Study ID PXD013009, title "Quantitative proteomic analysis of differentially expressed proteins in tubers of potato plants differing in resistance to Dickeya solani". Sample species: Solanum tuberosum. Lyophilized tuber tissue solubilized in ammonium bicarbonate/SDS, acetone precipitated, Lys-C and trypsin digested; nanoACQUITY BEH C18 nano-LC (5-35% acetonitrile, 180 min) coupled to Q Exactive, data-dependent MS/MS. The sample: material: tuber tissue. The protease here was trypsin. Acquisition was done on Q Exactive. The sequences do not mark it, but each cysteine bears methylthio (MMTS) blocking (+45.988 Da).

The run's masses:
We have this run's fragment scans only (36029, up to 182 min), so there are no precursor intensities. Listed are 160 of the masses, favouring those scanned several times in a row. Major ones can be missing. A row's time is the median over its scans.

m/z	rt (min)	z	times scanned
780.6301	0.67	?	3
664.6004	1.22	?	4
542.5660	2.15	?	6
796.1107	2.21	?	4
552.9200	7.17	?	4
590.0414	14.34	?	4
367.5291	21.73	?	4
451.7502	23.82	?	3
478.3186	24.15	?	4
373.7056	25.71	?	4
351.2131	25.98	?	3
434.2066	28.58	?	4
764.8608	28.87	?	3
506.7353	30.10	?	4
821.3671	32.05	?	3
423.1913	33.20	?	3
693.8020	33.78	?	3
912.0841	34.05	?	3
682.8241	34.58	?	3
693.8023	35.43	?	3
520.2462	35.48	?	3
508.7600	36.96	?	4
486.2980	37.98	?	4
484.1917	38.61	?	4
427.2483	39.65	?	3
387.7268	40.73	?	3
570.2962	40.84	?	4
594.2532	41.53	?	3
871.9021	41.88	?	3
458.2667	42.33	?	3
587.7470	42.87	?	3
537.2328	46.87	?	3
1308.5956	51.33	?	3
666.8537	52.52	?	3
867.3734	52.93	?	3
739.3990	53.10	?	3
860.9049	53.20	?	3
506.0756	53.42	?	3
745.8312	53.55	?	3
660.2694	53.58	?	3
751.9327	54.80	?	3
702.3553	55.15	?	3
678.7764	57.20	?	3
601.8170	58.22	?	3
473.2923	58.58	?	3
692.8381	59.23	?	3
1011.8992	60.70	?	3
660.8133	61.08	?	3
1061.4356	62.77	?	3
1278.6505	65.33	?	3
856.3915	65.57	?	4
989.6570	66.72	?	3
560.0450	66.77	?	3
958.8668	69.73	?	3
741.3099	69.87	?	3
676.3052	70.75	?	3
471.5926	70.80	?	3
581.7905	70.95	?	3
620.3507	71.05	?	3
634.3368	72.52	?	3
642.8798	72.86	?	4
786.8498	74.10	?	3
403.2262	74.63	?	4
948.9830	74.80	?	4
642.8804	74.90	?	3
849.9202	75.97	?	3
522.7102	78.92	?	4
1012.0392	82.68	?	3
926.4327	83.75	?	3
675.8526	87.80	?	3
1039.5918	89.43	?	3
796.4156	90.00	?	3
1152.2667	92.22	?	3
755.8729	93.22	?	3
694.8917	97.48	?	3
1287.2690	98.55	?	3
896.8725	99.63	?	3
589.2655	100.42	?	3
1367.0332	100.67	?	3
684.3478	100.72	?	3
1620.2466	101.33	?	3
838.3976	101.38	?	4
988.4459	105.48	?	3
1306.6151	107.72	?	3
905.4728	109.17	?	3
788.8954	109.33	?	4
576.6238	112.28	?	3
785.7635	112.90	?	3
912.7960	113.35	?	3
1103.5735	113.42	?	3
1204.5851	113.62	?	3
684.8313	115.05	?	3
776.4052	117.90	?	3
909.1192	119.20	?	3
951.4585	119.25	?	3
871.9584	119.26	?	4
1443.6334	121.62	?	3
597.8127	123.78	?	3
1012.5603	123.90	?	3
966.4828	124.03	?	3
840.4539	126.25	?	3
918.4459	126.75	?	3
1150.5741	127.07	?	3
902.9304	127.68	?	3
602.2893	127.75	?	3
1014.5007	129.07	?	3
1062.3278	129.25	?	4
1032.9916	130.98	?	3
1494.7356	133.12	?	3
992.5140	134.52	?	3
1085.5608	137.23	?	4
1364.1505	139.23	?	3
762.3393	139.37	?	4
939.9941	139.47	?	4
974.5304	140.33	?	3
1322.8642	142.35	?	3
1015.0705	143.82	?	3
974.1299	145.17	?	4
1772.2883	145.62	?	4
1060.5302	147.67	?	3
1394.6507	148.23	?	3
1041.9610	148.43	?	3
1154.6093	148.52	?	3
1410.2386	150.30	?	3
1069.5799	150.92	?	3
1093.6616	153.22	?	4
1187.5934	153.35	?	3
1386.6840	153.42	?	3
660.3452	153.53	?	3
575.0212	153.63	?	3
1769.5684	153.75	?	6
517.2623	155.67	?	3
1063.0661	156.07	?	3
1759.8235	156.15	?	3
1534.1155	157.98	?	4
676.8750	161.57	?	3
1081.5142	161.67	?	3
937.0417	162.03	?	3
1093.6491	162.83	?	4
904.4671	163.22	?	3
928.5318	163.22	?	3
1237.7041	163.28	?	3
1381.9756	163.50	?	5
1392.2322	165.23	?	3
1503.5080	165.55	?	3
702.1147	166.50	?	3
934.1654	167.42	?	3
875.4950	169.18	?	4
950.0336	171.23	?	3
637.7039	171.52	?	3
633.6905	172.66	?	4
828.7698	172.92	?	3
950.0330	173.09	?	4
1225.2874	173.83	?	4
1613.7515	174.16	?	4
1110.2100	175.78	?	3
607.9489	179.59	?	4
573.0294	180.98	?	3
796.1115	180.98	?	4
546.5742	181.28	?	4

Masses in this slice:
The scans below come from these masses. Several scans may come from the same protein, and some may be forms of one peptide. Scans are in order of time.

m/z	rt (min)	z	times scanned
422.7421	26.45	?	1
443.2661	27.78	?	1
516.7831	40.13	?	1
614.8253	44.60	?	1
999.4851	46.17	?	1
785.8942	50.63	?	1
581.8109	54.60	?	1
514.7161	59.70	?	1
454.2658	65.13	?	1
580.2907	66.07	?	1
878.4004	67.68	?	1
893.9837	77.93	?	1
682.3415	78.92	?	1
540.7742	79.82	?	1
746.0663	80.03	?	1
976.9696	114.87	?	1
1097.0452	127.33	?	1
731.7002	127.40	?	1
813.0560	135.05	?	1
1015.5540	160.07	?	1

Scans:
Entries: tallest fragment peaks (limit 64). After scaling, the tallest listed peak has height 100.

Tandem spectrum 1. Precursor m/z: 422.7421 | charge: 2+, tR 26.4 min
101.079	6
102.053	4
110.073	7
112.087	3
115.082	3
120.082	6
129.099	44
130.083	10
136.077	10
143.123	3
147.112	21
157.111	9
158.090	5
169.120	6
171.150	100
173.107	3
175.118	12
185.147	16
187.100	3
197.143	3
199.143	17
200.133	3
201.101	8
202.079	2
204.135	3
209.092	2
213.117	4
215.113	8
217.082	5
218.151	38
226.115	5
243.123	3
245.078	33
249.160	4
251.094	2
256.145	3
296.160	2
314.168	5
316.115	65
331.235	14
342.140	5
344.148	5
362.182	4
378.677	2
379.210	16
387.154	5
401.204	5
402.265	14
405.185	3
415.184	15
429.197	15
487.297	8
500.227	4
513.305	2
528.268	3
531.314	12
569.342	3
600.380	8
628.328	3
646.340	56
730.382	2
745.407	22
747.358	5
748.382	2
Best match: VVDEAIAK (99%)
Protein: Pyruvate dehydrogenase E1 component subunit alpha, mitochondrial (P52903)
Labelled peaks:
mz,ion
102.053,Imm-E
147.112,y1
171.150,a2
199.143,b2
217.082,internal-DE-CO
218.151,y2
245.078,internal-DE
296.160,b3-H2O
314.168,b3
316.115,internal-DEA
331.235,y3
402.265,y4
415.184,internal-VDEA
429.197,internal-DEAI
513.305,y5-H2O
531.314,y5
628.328,y6-H2O
646.340,y6
745.407,y7

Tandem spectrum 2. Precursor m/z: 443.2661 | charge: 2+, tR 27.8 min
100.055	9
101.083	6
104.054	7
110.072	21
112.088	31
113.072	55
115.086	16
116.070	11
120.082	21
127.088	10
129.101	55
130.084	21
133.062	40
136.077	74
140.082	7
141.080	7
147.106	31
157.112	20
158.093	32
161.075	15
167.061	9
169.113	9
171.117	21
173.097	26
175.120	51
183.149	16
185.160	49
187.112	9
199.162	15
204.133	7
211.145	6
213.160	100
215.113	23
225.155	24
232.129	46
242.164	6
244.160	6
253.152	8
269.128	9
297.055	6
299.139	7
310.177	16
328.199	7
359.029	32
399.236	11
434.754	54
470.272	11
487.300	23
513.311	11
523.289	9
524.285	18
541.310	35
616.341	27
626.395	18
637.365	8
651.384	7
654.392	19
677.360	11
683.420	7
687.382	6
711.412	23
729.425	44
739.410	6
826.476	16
Best match: RLEAALGR (99%)
Protein: Enhancer of mRNA-decapping protein 4 WD40 repeat region domain-containing protein (KY290_011955, A0ABQ7W246)
Labelled peaks:
mz,ion
112.088,Imm-R-NH3
158.093,y1-NH3
175.120,y1
215.113,y2-NH3
328.199,y3-NH3
399.236,b3
434.754,prec-NH3(2+)
470.272,b4
487.300,y5
513.311,a5
524.285,b5-NH3
541.310,b5
616.341,y6
626.395,a6
637.365,b6-NH3
654.392,b6
683.420,a7
711.412,b7
729.425,y7

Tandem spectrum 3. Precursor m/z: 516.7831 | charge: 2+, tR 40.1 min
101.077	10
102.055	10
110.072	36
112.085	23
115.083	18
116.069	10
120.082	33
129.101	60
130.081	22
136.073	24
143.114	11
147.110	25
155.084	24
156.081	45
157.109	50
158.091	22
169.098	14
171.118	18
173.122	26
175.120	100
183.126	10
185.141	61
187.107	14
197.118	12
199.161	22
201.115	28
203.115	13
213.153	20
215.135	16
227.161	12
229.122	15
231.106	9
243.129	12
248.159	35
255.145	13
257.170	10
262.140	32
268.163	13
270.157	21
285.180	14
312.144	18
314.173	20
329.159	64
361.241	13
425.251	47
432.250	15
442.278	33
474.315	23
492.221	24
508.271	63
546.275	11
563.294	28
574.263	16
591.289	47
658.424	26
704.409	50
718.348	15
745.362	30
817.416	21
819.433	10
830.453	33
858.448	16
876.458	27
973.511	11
Best match: RGDYVPGLR (99%)
Protein: Pyruvate dehydrogenase E1 component subunit alpha, mitochondrial (P52903)
Labelled peaks:
mz,ion
136.073,Imm-Y
157.109,y1-H2O
158.091,y1-NH3
175.120,y1
329.159,b3
425.251,y4-NH3
442.278,y4
492.221,b4
508.271,prec-NH3(2+)
563.294,a5
574.263,b5-NH3
591.289,b5
704.409,y6
745.362,b7
819.433,y7
830.453,a8
858.448,b8
876.458,y8

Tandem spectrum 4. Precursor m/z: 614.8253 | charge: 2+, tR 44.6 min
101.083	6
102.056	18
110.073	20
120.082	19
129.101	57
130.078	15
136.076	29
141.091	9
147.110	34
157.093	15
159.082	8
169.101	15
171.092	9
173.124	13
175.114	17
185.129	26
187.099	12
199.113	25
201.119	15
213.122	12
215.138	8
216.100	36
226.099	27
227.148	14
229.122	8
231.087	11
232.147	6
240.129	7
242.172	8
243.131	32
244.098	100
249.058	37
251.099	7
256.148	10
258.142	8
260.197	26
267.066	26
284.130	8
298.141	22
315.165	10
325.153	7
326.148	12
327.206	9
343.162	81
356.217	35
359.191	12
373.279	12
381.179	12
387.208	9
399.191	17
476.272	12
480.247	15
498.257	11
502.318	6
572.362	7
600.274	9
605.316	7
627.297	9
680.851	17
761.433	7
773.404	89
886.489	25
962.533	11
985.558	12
Best match: NEVIPAETVEK (99%)
Protein: Glycosyltransferase (M0ZI01)
Labelled peaks:
mz,ion
102.056,Imm-E
129.101,y1-H2O
147.110,y1
216.100,a2
298.141,internal-PAE
315.165,a3
325.153,b3-H2O
343.162,b3
387.208,y7(2+)
399.191,internal-PAET
476.272,y4
498.257,internal-PAETV
605.316,y5
627.297,internal-PAETVE
773.404,y7
886.489,y8
985.558,y9

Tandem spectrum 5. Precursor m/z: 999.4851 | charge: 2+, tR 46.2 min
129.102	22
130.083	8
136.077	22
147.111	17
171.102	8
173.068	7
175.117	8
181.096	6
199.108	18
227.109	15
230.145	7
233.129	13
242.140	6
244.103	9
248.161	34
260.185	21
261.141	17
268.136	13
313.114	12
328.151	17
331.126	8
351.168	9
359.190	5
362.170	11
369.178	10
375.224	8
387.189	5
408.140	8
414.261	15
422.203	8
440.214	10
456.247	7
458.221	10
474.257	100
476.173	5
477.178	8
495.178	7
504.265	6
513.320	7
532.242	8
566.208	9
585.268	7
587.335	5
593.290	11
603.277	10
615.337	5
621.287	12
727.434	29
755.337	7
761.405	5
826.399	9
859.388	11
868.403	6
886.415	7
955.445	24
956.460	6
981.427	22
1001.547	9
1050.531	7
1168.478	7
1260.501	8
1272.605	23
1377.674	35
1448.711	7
Best match: YPTSTAPTESTTSSIPETK (99%)
Protein: Enhancer of mRNA-decapping protein 4 WD40 repeat region domain-containing protein (KY290_011955, A0ABQ7W246)
Labelled peaks:
mz,ion
129.102,y1-H2O
136.077,Imm-Y
147.111,y1
233.129,a2
248.161,y2
328.151,internal-PTE
359.190,y3-H2O
362.170,b3
387.189,internal-PTST
456.247,y4-H2O
458.221,internal-PTSTA
474.257,y4
532.242,b5-H2O
587.335,y5
593.290,a6
603.277,b6-H2O
621.287,b6
761.405,y7
1050.531,y10
1377.674,y13
1448.711,y14

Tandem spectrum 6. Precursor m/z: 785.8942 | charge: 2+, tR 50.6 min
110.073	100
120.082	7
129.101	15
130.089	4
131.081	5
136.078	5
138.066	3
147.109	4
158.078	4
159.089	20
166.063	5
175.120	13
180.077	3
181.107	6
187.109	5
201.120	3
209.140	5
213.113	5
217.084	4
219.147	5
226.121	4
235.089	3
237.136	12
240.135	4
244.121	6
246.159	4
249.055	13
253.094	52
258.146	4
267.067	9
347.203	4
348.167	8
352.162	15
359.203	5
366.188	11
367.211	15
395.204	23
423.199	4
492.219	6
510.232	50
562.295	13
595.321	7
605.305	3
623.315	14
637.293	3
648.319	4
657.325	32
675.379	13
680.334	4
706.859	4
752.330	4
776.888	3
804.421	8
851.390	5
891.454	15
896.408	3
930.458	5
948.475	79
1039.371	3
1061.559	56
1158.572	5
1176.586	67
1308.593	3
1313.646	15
Best match: SAVHDIGSEISQTAR (99%)
Protein: Enhancer of mRNA-decapping protein 4 WD40 repeat region domain-containing protein (KY290_011955, A0ABQ7W246)
Labelled peaks:
mz,ion
110.073,Imm-H
131.081,a2
175.120,y1
209.140,internal-VH-CO
217.084,internal-SE
237.136,internal-VH
240.135,b3-H2O
246.159,y2
253.094,internal-HD
258.146,b3
347.203,y3
352.162,internal-VHD
367.211,a4
395.204,b4
423.199,internal-AVHD
492.219,b5-H2O
510.232,b5
562.295,y5
595.321,a6
605.305,b6-H2O
623.315,b6
648.319,y12-H2O(2+)
657.325,y12(2+)
675.379,y6
680.334,b7
706.859,y13(2+)
776.888,prec-H2O(2+)
804.421,y7
891.454,y8
896.408,b9
930.458,y9-H2O
948.475,y9
1061.559,y10
1158.572,y11-H2O
1176.586,y11
1313.646,y12

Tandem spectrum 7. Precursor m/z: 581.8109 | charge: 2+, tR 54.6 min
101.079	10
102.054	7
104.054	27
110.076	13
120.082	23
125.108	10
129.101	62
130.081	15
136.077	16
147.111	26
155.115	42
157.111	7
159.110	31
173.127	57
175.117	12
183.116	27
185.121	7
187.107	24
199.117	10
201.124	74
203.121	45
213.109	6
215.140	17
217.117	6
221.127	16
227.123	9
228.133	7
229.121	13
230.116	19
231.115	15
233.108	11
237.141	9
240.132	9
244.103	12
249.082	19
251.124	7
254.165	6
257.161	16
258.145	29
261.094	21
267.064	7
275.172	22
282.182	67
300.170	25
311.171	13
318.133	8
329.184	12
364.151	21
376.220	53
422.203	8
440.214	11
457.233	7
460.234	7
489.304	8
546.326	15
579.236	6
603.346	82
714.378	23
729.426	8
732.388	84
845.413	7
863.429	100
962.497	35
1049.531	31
Best match: LSVMEGGLTQK (99%)
Protein: Glycosyltransferase (M0ZI01)
Labelled peaks:
mz,ion
102.054,Imm-E
104.054,Imm-M
129.101,y1-H2O
147.111,y1
173.127,a2
187.107,internal-SV
201.124,b2
203.121,internal-VM-CO
215.140,internal-LT
228.133,internal-GGL
230.116,internal-TQ
231.115,internal-VM
257.161,y2-H2O
258.145,y2-NH3
275.172,y2
282.182,b3-H2O
329.184,internal-GGLT
376.220,y3
489.304,y4
546.326,y5
603.346,y6
714.378,y7-H2O
732.388,y7
845.413,y8-H2O
863.429,y8
962.497,y9
1049.531,y10

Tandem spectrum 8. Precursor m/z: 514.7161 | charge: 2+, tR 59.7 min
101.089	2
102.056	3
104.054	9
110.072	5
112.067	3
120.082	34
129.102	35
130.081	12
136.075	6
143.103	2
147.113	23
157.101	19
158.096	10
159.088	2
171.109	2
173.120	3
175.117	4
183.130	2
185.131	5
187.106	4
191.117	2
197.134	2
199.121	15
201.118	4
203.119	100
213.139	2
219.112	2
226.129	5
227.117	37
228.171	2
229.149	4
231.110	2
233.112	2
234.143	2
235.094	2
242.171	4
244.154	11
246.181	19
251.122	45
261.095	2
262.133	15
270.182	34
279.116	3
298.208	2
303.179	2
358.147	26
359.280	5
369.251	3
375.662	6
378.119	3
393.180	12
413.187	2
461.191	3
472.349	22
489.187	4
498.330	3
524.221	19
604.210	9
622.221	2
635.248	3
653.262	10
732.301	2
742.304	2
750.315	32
Best match: FMPEMMDK (98%)
Protein: ribulose-phosphate 3-epimerase (KY290_024223, A0ABQ7US54)
Labelled peaks:
mz,ion
102.056,Imm-E
104.054,Imm-M
120.082,Imm-F
129.102,y1-H2O
147.113,y1
251.122,a2
279.116,b2
375.662,y6(2+)
393.180,y3
489.187,internal-MPEM
524.221,y4
604.210,internal-PEMMD
635.248,y5-H2O
653.262,y5
732.301,y6-H2O
750.315,y6

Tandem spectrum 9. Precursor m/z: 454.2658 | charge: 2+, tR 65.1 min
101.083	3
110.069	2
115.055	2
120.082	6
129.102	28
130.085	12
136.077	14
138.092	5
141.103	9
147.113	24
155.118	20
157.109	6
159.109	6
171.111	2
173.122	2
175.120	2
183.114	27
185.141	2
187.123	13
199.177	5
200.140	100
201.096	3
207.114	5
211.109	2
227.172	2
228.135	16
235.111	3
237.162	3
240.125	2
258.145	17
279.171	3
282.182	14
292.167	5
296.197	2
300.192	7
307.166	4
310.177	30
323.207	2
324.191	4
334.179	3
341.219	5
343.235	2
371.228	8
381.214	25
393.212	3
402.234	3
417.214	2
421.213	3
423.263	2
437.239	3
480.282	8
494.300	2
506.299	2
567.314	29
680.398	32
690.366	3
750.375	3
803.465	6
Best match: unassigned

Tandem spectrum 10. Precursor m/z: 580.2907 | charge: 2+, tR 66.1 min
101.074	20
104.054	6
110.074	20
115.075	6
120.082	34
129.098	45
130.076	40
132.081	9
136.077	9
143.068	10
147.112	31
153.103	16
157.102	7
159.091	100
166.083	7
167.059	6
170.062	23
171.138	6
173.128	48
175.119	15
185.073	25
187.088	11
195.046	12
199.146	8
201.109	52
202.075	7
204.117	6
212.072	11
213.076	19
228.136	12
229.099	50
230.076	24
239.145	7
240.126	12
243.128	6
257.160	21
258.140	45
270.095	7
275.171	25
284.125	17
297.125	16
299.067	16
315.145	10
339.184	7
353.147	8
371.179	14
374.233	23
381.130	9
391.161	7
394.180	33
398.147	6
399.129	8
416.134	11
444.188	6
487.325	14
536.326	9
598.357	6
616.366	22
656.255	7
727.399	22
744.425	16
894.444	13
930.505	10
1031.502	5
Best match: DNWQELVQK (99%)
Protein: ribulose-phosphate 3-epimerase (KY290_024223, A0ABQ7US54)
Labelled peaks:
mz,ion
147.112,y1
159.091,Imm-W
230.076,b2
257.160,y2-H2O
258.140,y2-NH3
275.171,y2
374.233,y3
398.147,b3-H2O
399.129,b3-NH3
444.188,internal-WQE
487.325,y4
598.357,y5-H2O
616.366,y5
727.399,y6-NH3
744.425,y6
930.505,y7

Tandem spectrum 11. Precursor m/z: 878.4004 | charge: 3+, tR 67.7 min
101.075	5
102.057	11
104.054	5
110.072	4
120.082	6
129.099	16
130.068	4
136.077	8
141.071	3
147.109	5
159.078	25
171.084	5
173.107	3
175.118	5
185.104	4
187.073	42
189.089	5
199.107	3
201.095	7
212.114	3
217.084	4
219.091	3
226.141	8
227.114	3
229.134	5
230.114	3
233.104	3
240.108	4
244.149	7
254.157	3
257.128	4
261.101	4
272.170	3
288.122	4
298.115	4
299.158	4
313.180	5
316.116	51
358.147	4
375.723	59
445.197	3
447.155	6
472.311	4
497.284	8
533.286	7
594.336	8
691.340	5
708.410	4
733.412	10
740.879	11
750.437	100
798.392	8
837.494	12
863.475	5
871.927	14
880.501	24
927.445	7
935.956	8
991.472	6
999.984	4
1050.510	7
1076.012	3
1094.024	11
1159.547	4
Best match: DAEMSTQQFDVNSDLSDPRPQPR (99%)
Protein: UBX domain-containing protein (KY290_035459, A0ABQ7U6H4)
Labelled peaks:
mz,ion
102.057,Imm-E
104.054,Imm-M
120.082,Imm-F
159.078,a2
175.118,y1
187.073,b2
189.089,internal-ST
230.114,internal-TQ
272.170,y2
288.122,a3
316.116,b3
375.723,y6(2+)
447.155,b4
497.284,y4
691.340,y12(2+)
733.412,y6-NH3
740.879,y13(2+)
750.437,y6
798.392,y14(2+)
871.927,y15(2+)
927.445,y16-NH3(2+)
935.956,y16(2+)
991.472,y17-NH3(2+)
999.984,y17(2+)
1050.510,y18(2+)
1094.024,y19(2+)
1159.547,y20(2+)

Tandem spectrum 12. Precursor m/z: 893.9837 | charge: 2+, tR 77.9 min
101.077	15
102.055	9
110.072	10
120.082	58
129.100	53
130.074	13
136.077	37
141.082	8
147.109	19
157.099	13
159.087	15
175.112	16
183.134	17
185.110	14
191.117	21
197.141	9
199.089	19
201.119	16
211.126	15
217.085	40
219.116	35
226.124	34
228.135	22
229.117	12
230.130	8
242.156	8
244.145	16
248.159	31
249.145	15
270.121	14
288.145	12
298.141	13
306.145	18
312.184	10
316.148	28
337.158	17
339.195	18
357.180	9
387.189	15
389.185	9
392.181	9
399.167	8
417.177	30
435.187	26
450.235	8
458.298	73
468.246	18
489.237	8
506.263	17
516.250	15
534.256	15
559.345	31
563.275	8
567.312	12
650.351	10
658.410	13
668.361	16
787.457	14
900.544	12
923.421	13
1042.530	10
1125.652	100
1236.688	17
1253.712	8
Best match: FASEVQPQLEVTPITK (99%)
Protein: Enhancer of mRNA-decapping protein 4 WD40 repeat region domain-containing protein (KY290_011955, A0ABQ7W246)
Labelled peaks:
mz,ion
102.055,Imm-E
120.082,Imm-F
191.117,a2
228.135,internal-VQ
229.117,internal-EV
248.159,y2
298.141,internal-SEV-H2O
306.145,b3
316.148,internal-SEV
387.189,internal-ASEV
417.177,b4-H2O
435.187,b4
458.298,y4
468.246,internal-PQLE
506.263,a5
516.250,b5-H2O
534.256,b5
559.345,y5
567.312,internal-PQLEV
658.410,y6
668.361,internal-PQLEVT
787.457,y7
900.544,y8
1125.652,y10
1236.688,y11-NH3
1253.712,y11

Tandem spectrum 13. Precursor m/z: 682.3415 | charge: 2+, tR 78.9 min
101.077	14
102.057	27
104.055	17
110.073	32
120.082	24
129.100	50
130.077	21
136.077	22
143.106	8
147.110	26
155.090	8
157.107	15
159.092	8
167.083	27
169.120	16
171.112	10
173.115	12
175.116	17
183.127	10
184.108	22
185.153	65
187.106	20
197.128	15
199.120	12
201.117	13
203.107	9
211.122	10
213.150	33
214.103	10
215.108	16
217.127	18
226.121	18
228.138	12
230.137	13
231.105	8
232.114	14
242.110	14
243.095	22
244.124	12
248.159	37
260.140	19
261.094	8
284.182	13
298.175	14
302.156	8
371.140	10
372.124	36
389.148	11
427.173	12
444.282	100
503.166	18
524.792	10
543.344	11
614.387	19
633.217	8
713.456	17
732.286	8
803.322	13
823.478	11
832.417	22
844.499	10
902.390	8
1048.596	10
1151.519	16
Best match: QMEMMVAVPVTK (99%)
Protein: Enhancer of mRNA-decapping protein 4 WD40 repeat region domain-containing protein (KY290_011955, A0ABQ7W246)
Labelled peaks:
mz,ion
104.055,Imm-M
232.114,a2
248.159,y2
298.175,internal-PVT
371.140,b3-H2O
372.124,b3-NH3
389.148,b3
444.282,y4
503.166,b4-NH3
543.344,y5
614.387,y6
633.217,b5-H2O
713.456,y7
732.286,b6-H2O
803.322,b7-H2O
844.499,y8
902.390,b8-H2O

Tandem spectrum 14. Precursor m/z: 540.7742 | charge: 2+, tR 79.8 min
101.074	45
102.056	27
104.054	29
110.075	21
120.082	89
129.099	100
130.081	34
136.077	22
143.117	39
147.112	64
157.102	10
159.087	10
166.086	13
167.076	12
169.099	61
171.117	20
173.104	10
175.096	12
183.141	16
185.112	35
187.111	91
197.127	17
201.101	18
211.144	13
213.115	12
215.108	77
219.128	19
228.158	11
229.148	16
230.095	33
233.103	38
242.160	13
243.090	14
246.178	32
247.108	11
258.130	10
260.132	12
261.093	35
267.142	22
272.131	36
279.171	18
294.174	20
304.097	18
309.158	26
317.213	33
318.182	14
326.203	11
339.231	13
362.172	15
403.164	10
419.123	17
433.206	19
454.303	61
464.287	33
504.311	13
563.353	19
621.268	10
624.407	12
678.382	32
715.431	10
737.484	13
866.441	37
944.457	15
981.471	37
Best match: VDGMDVFAVK (99%)
Protein: Pyruvate dehydrogenase E1 component subunit alpha, mitochondrial (P52903)
Labelled peaks:
mz,ion
104.054,Imm-M
120.082,Imm-F
147.112,y1
187.111,a2
246.178,y2
304.097,internal-DGM
317.213,y3
318.182,internal-VFA
362.172,internal-DVF
403.164,b4
419.123,internal-DGMD
433.206,internal-DVFA
464.287,y4
563.353,y5
678.382,y6
866.441,y8
981.471,y9

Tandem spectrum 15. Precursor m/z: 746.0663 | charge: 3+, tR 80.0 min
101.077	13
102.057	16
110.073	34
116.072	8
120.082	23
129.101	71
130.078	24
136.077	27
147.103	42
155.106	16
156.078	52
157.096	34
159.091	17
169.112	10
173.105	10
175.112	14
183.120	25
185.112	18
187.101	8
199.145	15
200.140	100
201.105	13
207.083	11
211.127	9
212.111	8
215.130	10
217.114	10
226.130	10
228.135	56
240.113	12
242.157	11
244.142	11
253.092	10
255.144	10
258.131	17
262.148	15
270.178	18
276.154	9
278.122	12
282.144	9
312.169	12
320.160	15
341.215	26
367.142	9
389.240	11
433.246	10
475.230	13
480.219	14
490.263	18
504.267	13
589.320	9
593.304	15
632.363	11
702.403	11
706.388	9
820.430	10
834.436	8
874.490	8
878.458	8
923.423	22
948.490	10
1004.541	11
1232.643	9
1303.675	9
Best match: NLILDHNIATEQELKDIEK (99%)
Protein: a variant or close relative of Pyruvate dehydrogenase E1 component subunit alpha, mitochondrial (P52903)
Labelled peaks:
mz,ion
102.057,Imm-E
110.073,Imm-H
129.101,y1-H2O
200.140,a2
228.135,b2
276.154,y2
341.215,b3
389.240,y3
480.219,internal-LDHN
504.267,y4
632.363,y5
706.388,b6
820.430,b7
834.436,y14(2+)
874.490,y7
948.490,y16(2+)
1232.643,y10
1303.675,y11

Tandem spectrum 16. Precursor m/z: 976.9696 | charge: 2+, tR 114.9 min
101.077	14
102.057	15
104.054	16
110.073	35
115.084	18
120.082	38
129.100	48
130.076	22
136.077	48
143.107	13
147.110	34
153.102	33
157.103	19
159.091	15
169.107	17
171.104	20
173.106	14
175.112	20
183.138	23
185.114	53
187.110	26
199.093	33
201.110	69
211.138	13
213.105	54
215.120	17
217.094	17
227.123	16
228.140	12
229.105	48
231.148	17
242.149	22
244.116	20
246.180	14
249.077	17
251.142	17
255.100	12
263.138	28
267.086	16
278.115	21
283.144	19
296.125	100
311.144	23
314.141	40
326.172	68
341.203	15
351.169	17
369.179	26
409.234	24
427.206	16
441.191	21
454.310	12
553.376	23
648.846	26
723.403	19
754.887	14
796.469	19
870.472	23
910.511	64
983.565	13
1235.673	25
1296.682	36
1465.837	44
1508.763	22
Best match: ESPMPDPSELFTNVYVK (90%)
Protein: Pyruvate dehydrogenase E1 component subunit alpha, mitochondrial (P52903)
Labelled peaks:
mz,ion
104.054,Imm-M
120.082,Imm-F
136.077,Imm-Y
147.110,y1
246.180,y2
296.125,b3-H2O
648.846,y11(2+)
723.403,y6
754.887,y13(2+)
870.472,y7
983.565,y8
1296.682,y11
1508.763,y13

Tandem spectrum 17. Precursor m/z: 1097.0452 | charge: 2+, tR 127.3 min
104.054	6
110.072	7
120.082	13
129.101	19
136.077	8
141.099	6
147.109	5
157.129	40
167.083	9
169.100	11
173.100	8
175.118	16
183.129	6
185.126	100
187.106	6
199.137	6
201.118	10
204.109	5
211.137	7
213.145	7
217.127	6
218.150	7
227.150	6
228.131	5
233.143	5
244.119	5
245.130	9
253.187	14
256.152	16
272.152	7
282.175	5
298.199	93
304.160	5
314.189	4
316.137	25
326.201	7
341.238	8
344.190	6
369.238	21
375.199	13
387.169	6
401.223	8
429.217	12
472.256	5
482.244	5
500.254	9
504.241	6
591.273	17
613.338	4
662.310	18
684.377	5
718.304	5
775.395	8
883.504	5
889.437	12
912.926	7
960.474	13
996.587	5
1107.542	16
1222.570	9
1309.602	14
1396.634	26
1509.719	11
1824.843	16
Best match: AIIAPSMLSSDFANLASEAER (99%)
Protein: ribulose-phosphate 3-epimerase (KY290_024223, A0ABQ7US54)
Labelled peaks:
mz,ion
104.054,Imm-M
120.082,Imm-F
175.118,y1
185.126,b2
245.130,internal-ML
304.160,y2
375.199,y3
387.169,internal-APSM
429.217,internal-PSML
504.241,y4
591.273,y5
662.310,y6
684.377,b7
775.395,y7
889.437,y8
912.926,y17(2+)
960.474,y9
1107.542,y10
1222.570,y11
1309.602,y12
1396.634,y13
1509.719,y14
1824.843,y17

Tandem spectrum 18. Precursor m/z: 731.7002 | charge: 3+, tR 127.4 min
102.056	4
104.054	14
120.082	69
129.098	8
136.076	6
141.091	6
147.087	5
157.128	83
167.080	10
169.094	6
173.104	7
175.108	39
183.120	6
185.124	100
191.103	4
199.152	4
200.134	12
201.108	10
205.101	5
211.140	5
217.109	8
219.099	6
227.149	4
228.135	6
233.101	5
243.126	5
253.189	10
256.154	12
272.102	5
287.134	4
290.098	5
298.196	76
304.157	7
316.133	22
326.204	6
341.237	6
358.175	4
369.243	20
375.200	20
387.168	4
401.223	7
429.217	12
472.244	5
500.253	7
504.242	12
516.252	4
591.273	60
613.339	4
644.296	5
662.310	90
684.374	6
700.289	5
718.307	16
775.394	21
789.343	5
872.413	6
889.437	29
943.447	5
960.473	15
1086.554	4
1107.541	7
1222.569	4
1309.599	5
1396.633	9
Same neutral mass as scan 17, at another charge and at about the same time. The peaks in common include scan 17's y6, y7, y8, y9, y10, y11, y12 and y13.
Best match: AIIAPSMLSSDFANLASEAER (99%)
Protein: ribulose-phosphate 3-epimerase (KY290_024223, A0ABQ7US54)
Labelled peaks:
mz,ion
102.056,Imm-E
104.054,Imm-M
120.082,Imm-F
228.135,internal-NL
287.134,y2-NH3
290.098,internal-SSD
304.157,y2
316.133,internal-PSM
358.175,y3-NH3
375.200,y3
387.168,internal-APSM
429.217,internal-PSML
504.242,y4
516.252,internal-PSMLS
591.273,y5
644.296,y6-H2O
662.310,y6
684.374,b7
775.394,y7
872.413,y8-NH3
889.437,y8
943.447,y9-NH3
960.473,y9
1086.554,b11
1107.541,y10
1222.569,y11
1309.599,y12
1396.633,y13

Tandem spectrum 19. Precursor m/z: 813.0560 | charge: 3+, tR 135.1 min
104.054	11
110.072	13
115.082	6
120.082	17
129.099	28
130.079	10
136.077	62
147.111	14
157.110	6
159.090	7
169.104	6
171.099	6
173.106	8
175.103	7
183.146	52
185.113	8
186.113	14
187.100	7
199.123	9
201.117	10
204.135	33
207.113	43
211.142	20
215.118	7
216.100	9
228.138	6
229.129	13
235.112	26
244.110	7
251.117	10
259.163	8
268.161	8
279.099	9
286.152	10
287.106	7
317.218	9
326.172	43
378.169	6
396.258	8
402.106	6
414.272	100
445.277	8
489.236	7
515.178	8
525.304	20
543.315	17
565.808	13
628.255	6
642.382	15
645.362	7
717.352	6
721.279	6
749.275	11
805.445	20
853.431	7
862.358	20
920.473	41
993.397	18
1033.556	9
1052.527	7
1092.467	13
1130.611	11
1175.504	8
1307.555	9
Best match: AYLDCHLMVTNPLDYVEPLGK (99%)
Protein: ribulose-phosphate 3-epimerase (KY290_024223, A0ABQ7US54)
Labelled peaks:
mz,ion
104.054,Imm-M
110.072,Imm-H
136.077,Imm-Y
147.111,y1
199.123,y4-NH3(2+)
204.135,y2
207.113,a2
211.142,internal-PL
216.100,internal-TN
279.099,internal-DY
317.218,y3
326.172,internal-PLD
378.169,internal-DYV
396.258,y4-H2O
414.272,y4
489.236,internal-PLDY
515.178,internal-LDCH
525.304,y5-H2O
543.315,y5
565.808,y10(2+)
642.382,y6
721.279,a6
749.275,b6
805.445,y7
862.358,b7
920.473,y8
993.397,b8
1033.556,y9
1092.467,b9
1130.611,y10
1175.504,b10-H2O
1307.555,b11

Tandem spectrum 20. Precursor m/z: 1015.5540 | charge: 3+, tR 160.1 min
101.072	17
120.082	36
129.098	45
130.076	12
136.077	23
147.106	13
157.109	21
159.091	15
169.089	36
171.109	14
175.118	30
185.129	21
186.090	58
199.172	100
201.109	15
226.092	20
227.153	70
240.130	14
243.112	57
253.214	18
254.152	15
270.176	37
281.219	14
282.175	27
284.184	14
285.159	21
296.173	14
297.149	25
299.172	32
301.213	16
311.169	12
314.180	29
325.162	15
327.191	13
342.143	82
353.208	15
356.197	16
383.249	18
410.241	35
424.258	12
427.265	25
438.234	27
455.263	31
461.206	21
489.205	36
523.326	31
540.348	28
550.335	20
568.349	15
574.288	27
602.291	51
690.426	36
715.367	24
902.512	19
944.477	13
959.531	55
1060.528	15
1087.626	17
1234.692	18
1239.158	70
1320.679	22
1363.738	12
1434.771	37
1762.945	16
Best match: LIGQGVPEDFLISAAVAEFKGPDIFGVVR (90%)
Protein: Superoxide dismutase copper chaperone (KY290_034786, A0ABQ7U5H5)
Labelled peaks:
mz,ion
101.072,Imm-Q
120.082,Imm-F
157.109,y1-H2O
175.118,y1
254.152,internal-GVP
299.172,internal-IGQ
540.348,a6
550.335,b6-H2O
568.349,b6
690.426,y6
715.367,internal-PEDFLI
902.512,y8
959.531,y9
1087.626,y10
1234.692,y11
1239.158,y23(2+)
1363.738,y12
1434.771,y13
1762.945,y17

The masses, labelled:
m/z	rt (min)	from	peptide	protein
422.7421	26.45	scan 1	VVDEAIAK	Pyruvate dehydrogenase E1 component subunit alpha, mitochondrial (P52903)
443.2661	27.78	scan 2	RLEAALGR	Enhancer of mRNA-decapping protein 4 WD40 repeat region domain-containing protein (A0ABQ7W246)
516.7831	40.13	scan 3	RGDYVPGLR	Pyruvate dehydrogenase E1 component subunit alpha, mitochondrial (P52903)
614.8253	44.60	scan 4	NEVIPAETVEK	Glycosyltransferase (M0ZI01)
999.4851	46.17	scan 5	YPTSTAPTESTTSSIPETK	Enhancer of mRNA-decapping protein 4 WD40 repeat region domain-containing protein (A0ABQ7W246)
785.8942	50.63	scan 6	SAVHDIGSEISQTAR	Enhancer of mRNA-decapping protein 4 WD40 repeat region domain-containing protein (A0ABQ7W246)
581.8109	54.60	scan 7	LSVMEGGLTQK	Glycosyltransferase (M0ZI01)
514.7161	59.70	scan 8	FMPEMMDK	ribulose-phosphate 3-epimerase (A0ABQ7US54)
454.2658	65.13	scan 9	no label	-
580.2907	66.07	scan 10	DNWQELVQK	ribulose-phosphate 3-epimerase (A0ABQ7US54)
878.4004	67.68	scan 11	DAEMSTQQFDVNSDLSDPRPQPR	UBX domain-containing protein (A0ABQ7U6H4)
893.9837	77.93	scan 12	FASEVQPQLEVTPITK	Enhancer of mRNA-decapping protein 4 WD40 repeat region domain-containing protein (A0ABQ7W246)
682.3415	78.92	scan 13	QMEMMVAVPVTK	Enhancer of mRNA-decapping protein 4 WD40 repeat region domain-containing protein (A0ABQ7W246)
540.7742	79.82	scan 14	VDGMDVFAVK	Pyruvate dehydrogenase E1 component subunit alpha, mitochondrial (P52903)
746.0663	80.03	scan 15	NLILDHNIATEQELKDIEK	a variant or close relative of Pyruvate dehydrogenase E1 component subunit alpha, mitochondrial (P52903)
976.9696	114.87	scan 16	ESPMPDPSELFTNVYVK	Pyruvate dehydrogenase E1 component subunit alpha, mitochondrial (P52903)
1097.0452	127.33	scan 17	AIIAPSMLSSDFANLASEAER	ribulose-phosphate 3-epimerase (A0ABQ7US54)
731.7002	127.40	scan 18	AIIAPSMLSSDFANLASEAER	ribulose-phosphate 3-epimerase (A0ABQ7US54)
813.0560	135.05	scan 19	AYLDCHLMVTNPLDYVEPLGK	ribulose-phosphate 3-epimerase (A0ABQ7US54)
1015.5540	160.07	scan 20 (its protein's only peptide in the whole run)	LIGQGVPEDFLISAAVAEFKGPDIFGVVR	Superoxide dismutase copper chaperone (A0ABQ7U5H5) (rests on one peptide)

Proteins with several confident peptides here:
- Scans 1, 3, 14, 15 and 16: 5 peptides of Pyruvate dehydrogenase E1 component subunit alpha, mitochondrial (P52903) or of its close relatives.
- Scans 2, 5, 6, 12 and 13: 5 peptides of Enhancer of mRNA-decapping protein 4 WD40 repeat region domain-containing protein (KY290_011955, A0ABQ7W246). These scans cover residues 210-225, 641-674, 1001-1012 and 1016-1023 of its 1403 residues.
- Scans 4 and 7: 2 peptides of Glycosyltransferase (M0ZI01). These scans cover residues 409-419 and 446-456 of its 467 residues.
- Scans 8, 10, 17, 18 and 19: 4 peptides of ribulose-phosphate 3-epimerase (KY290_024223, A0ABQ7US54). These scans cover residues 395-415, 465-485, 500-508 and 556-563 of its 628 residues.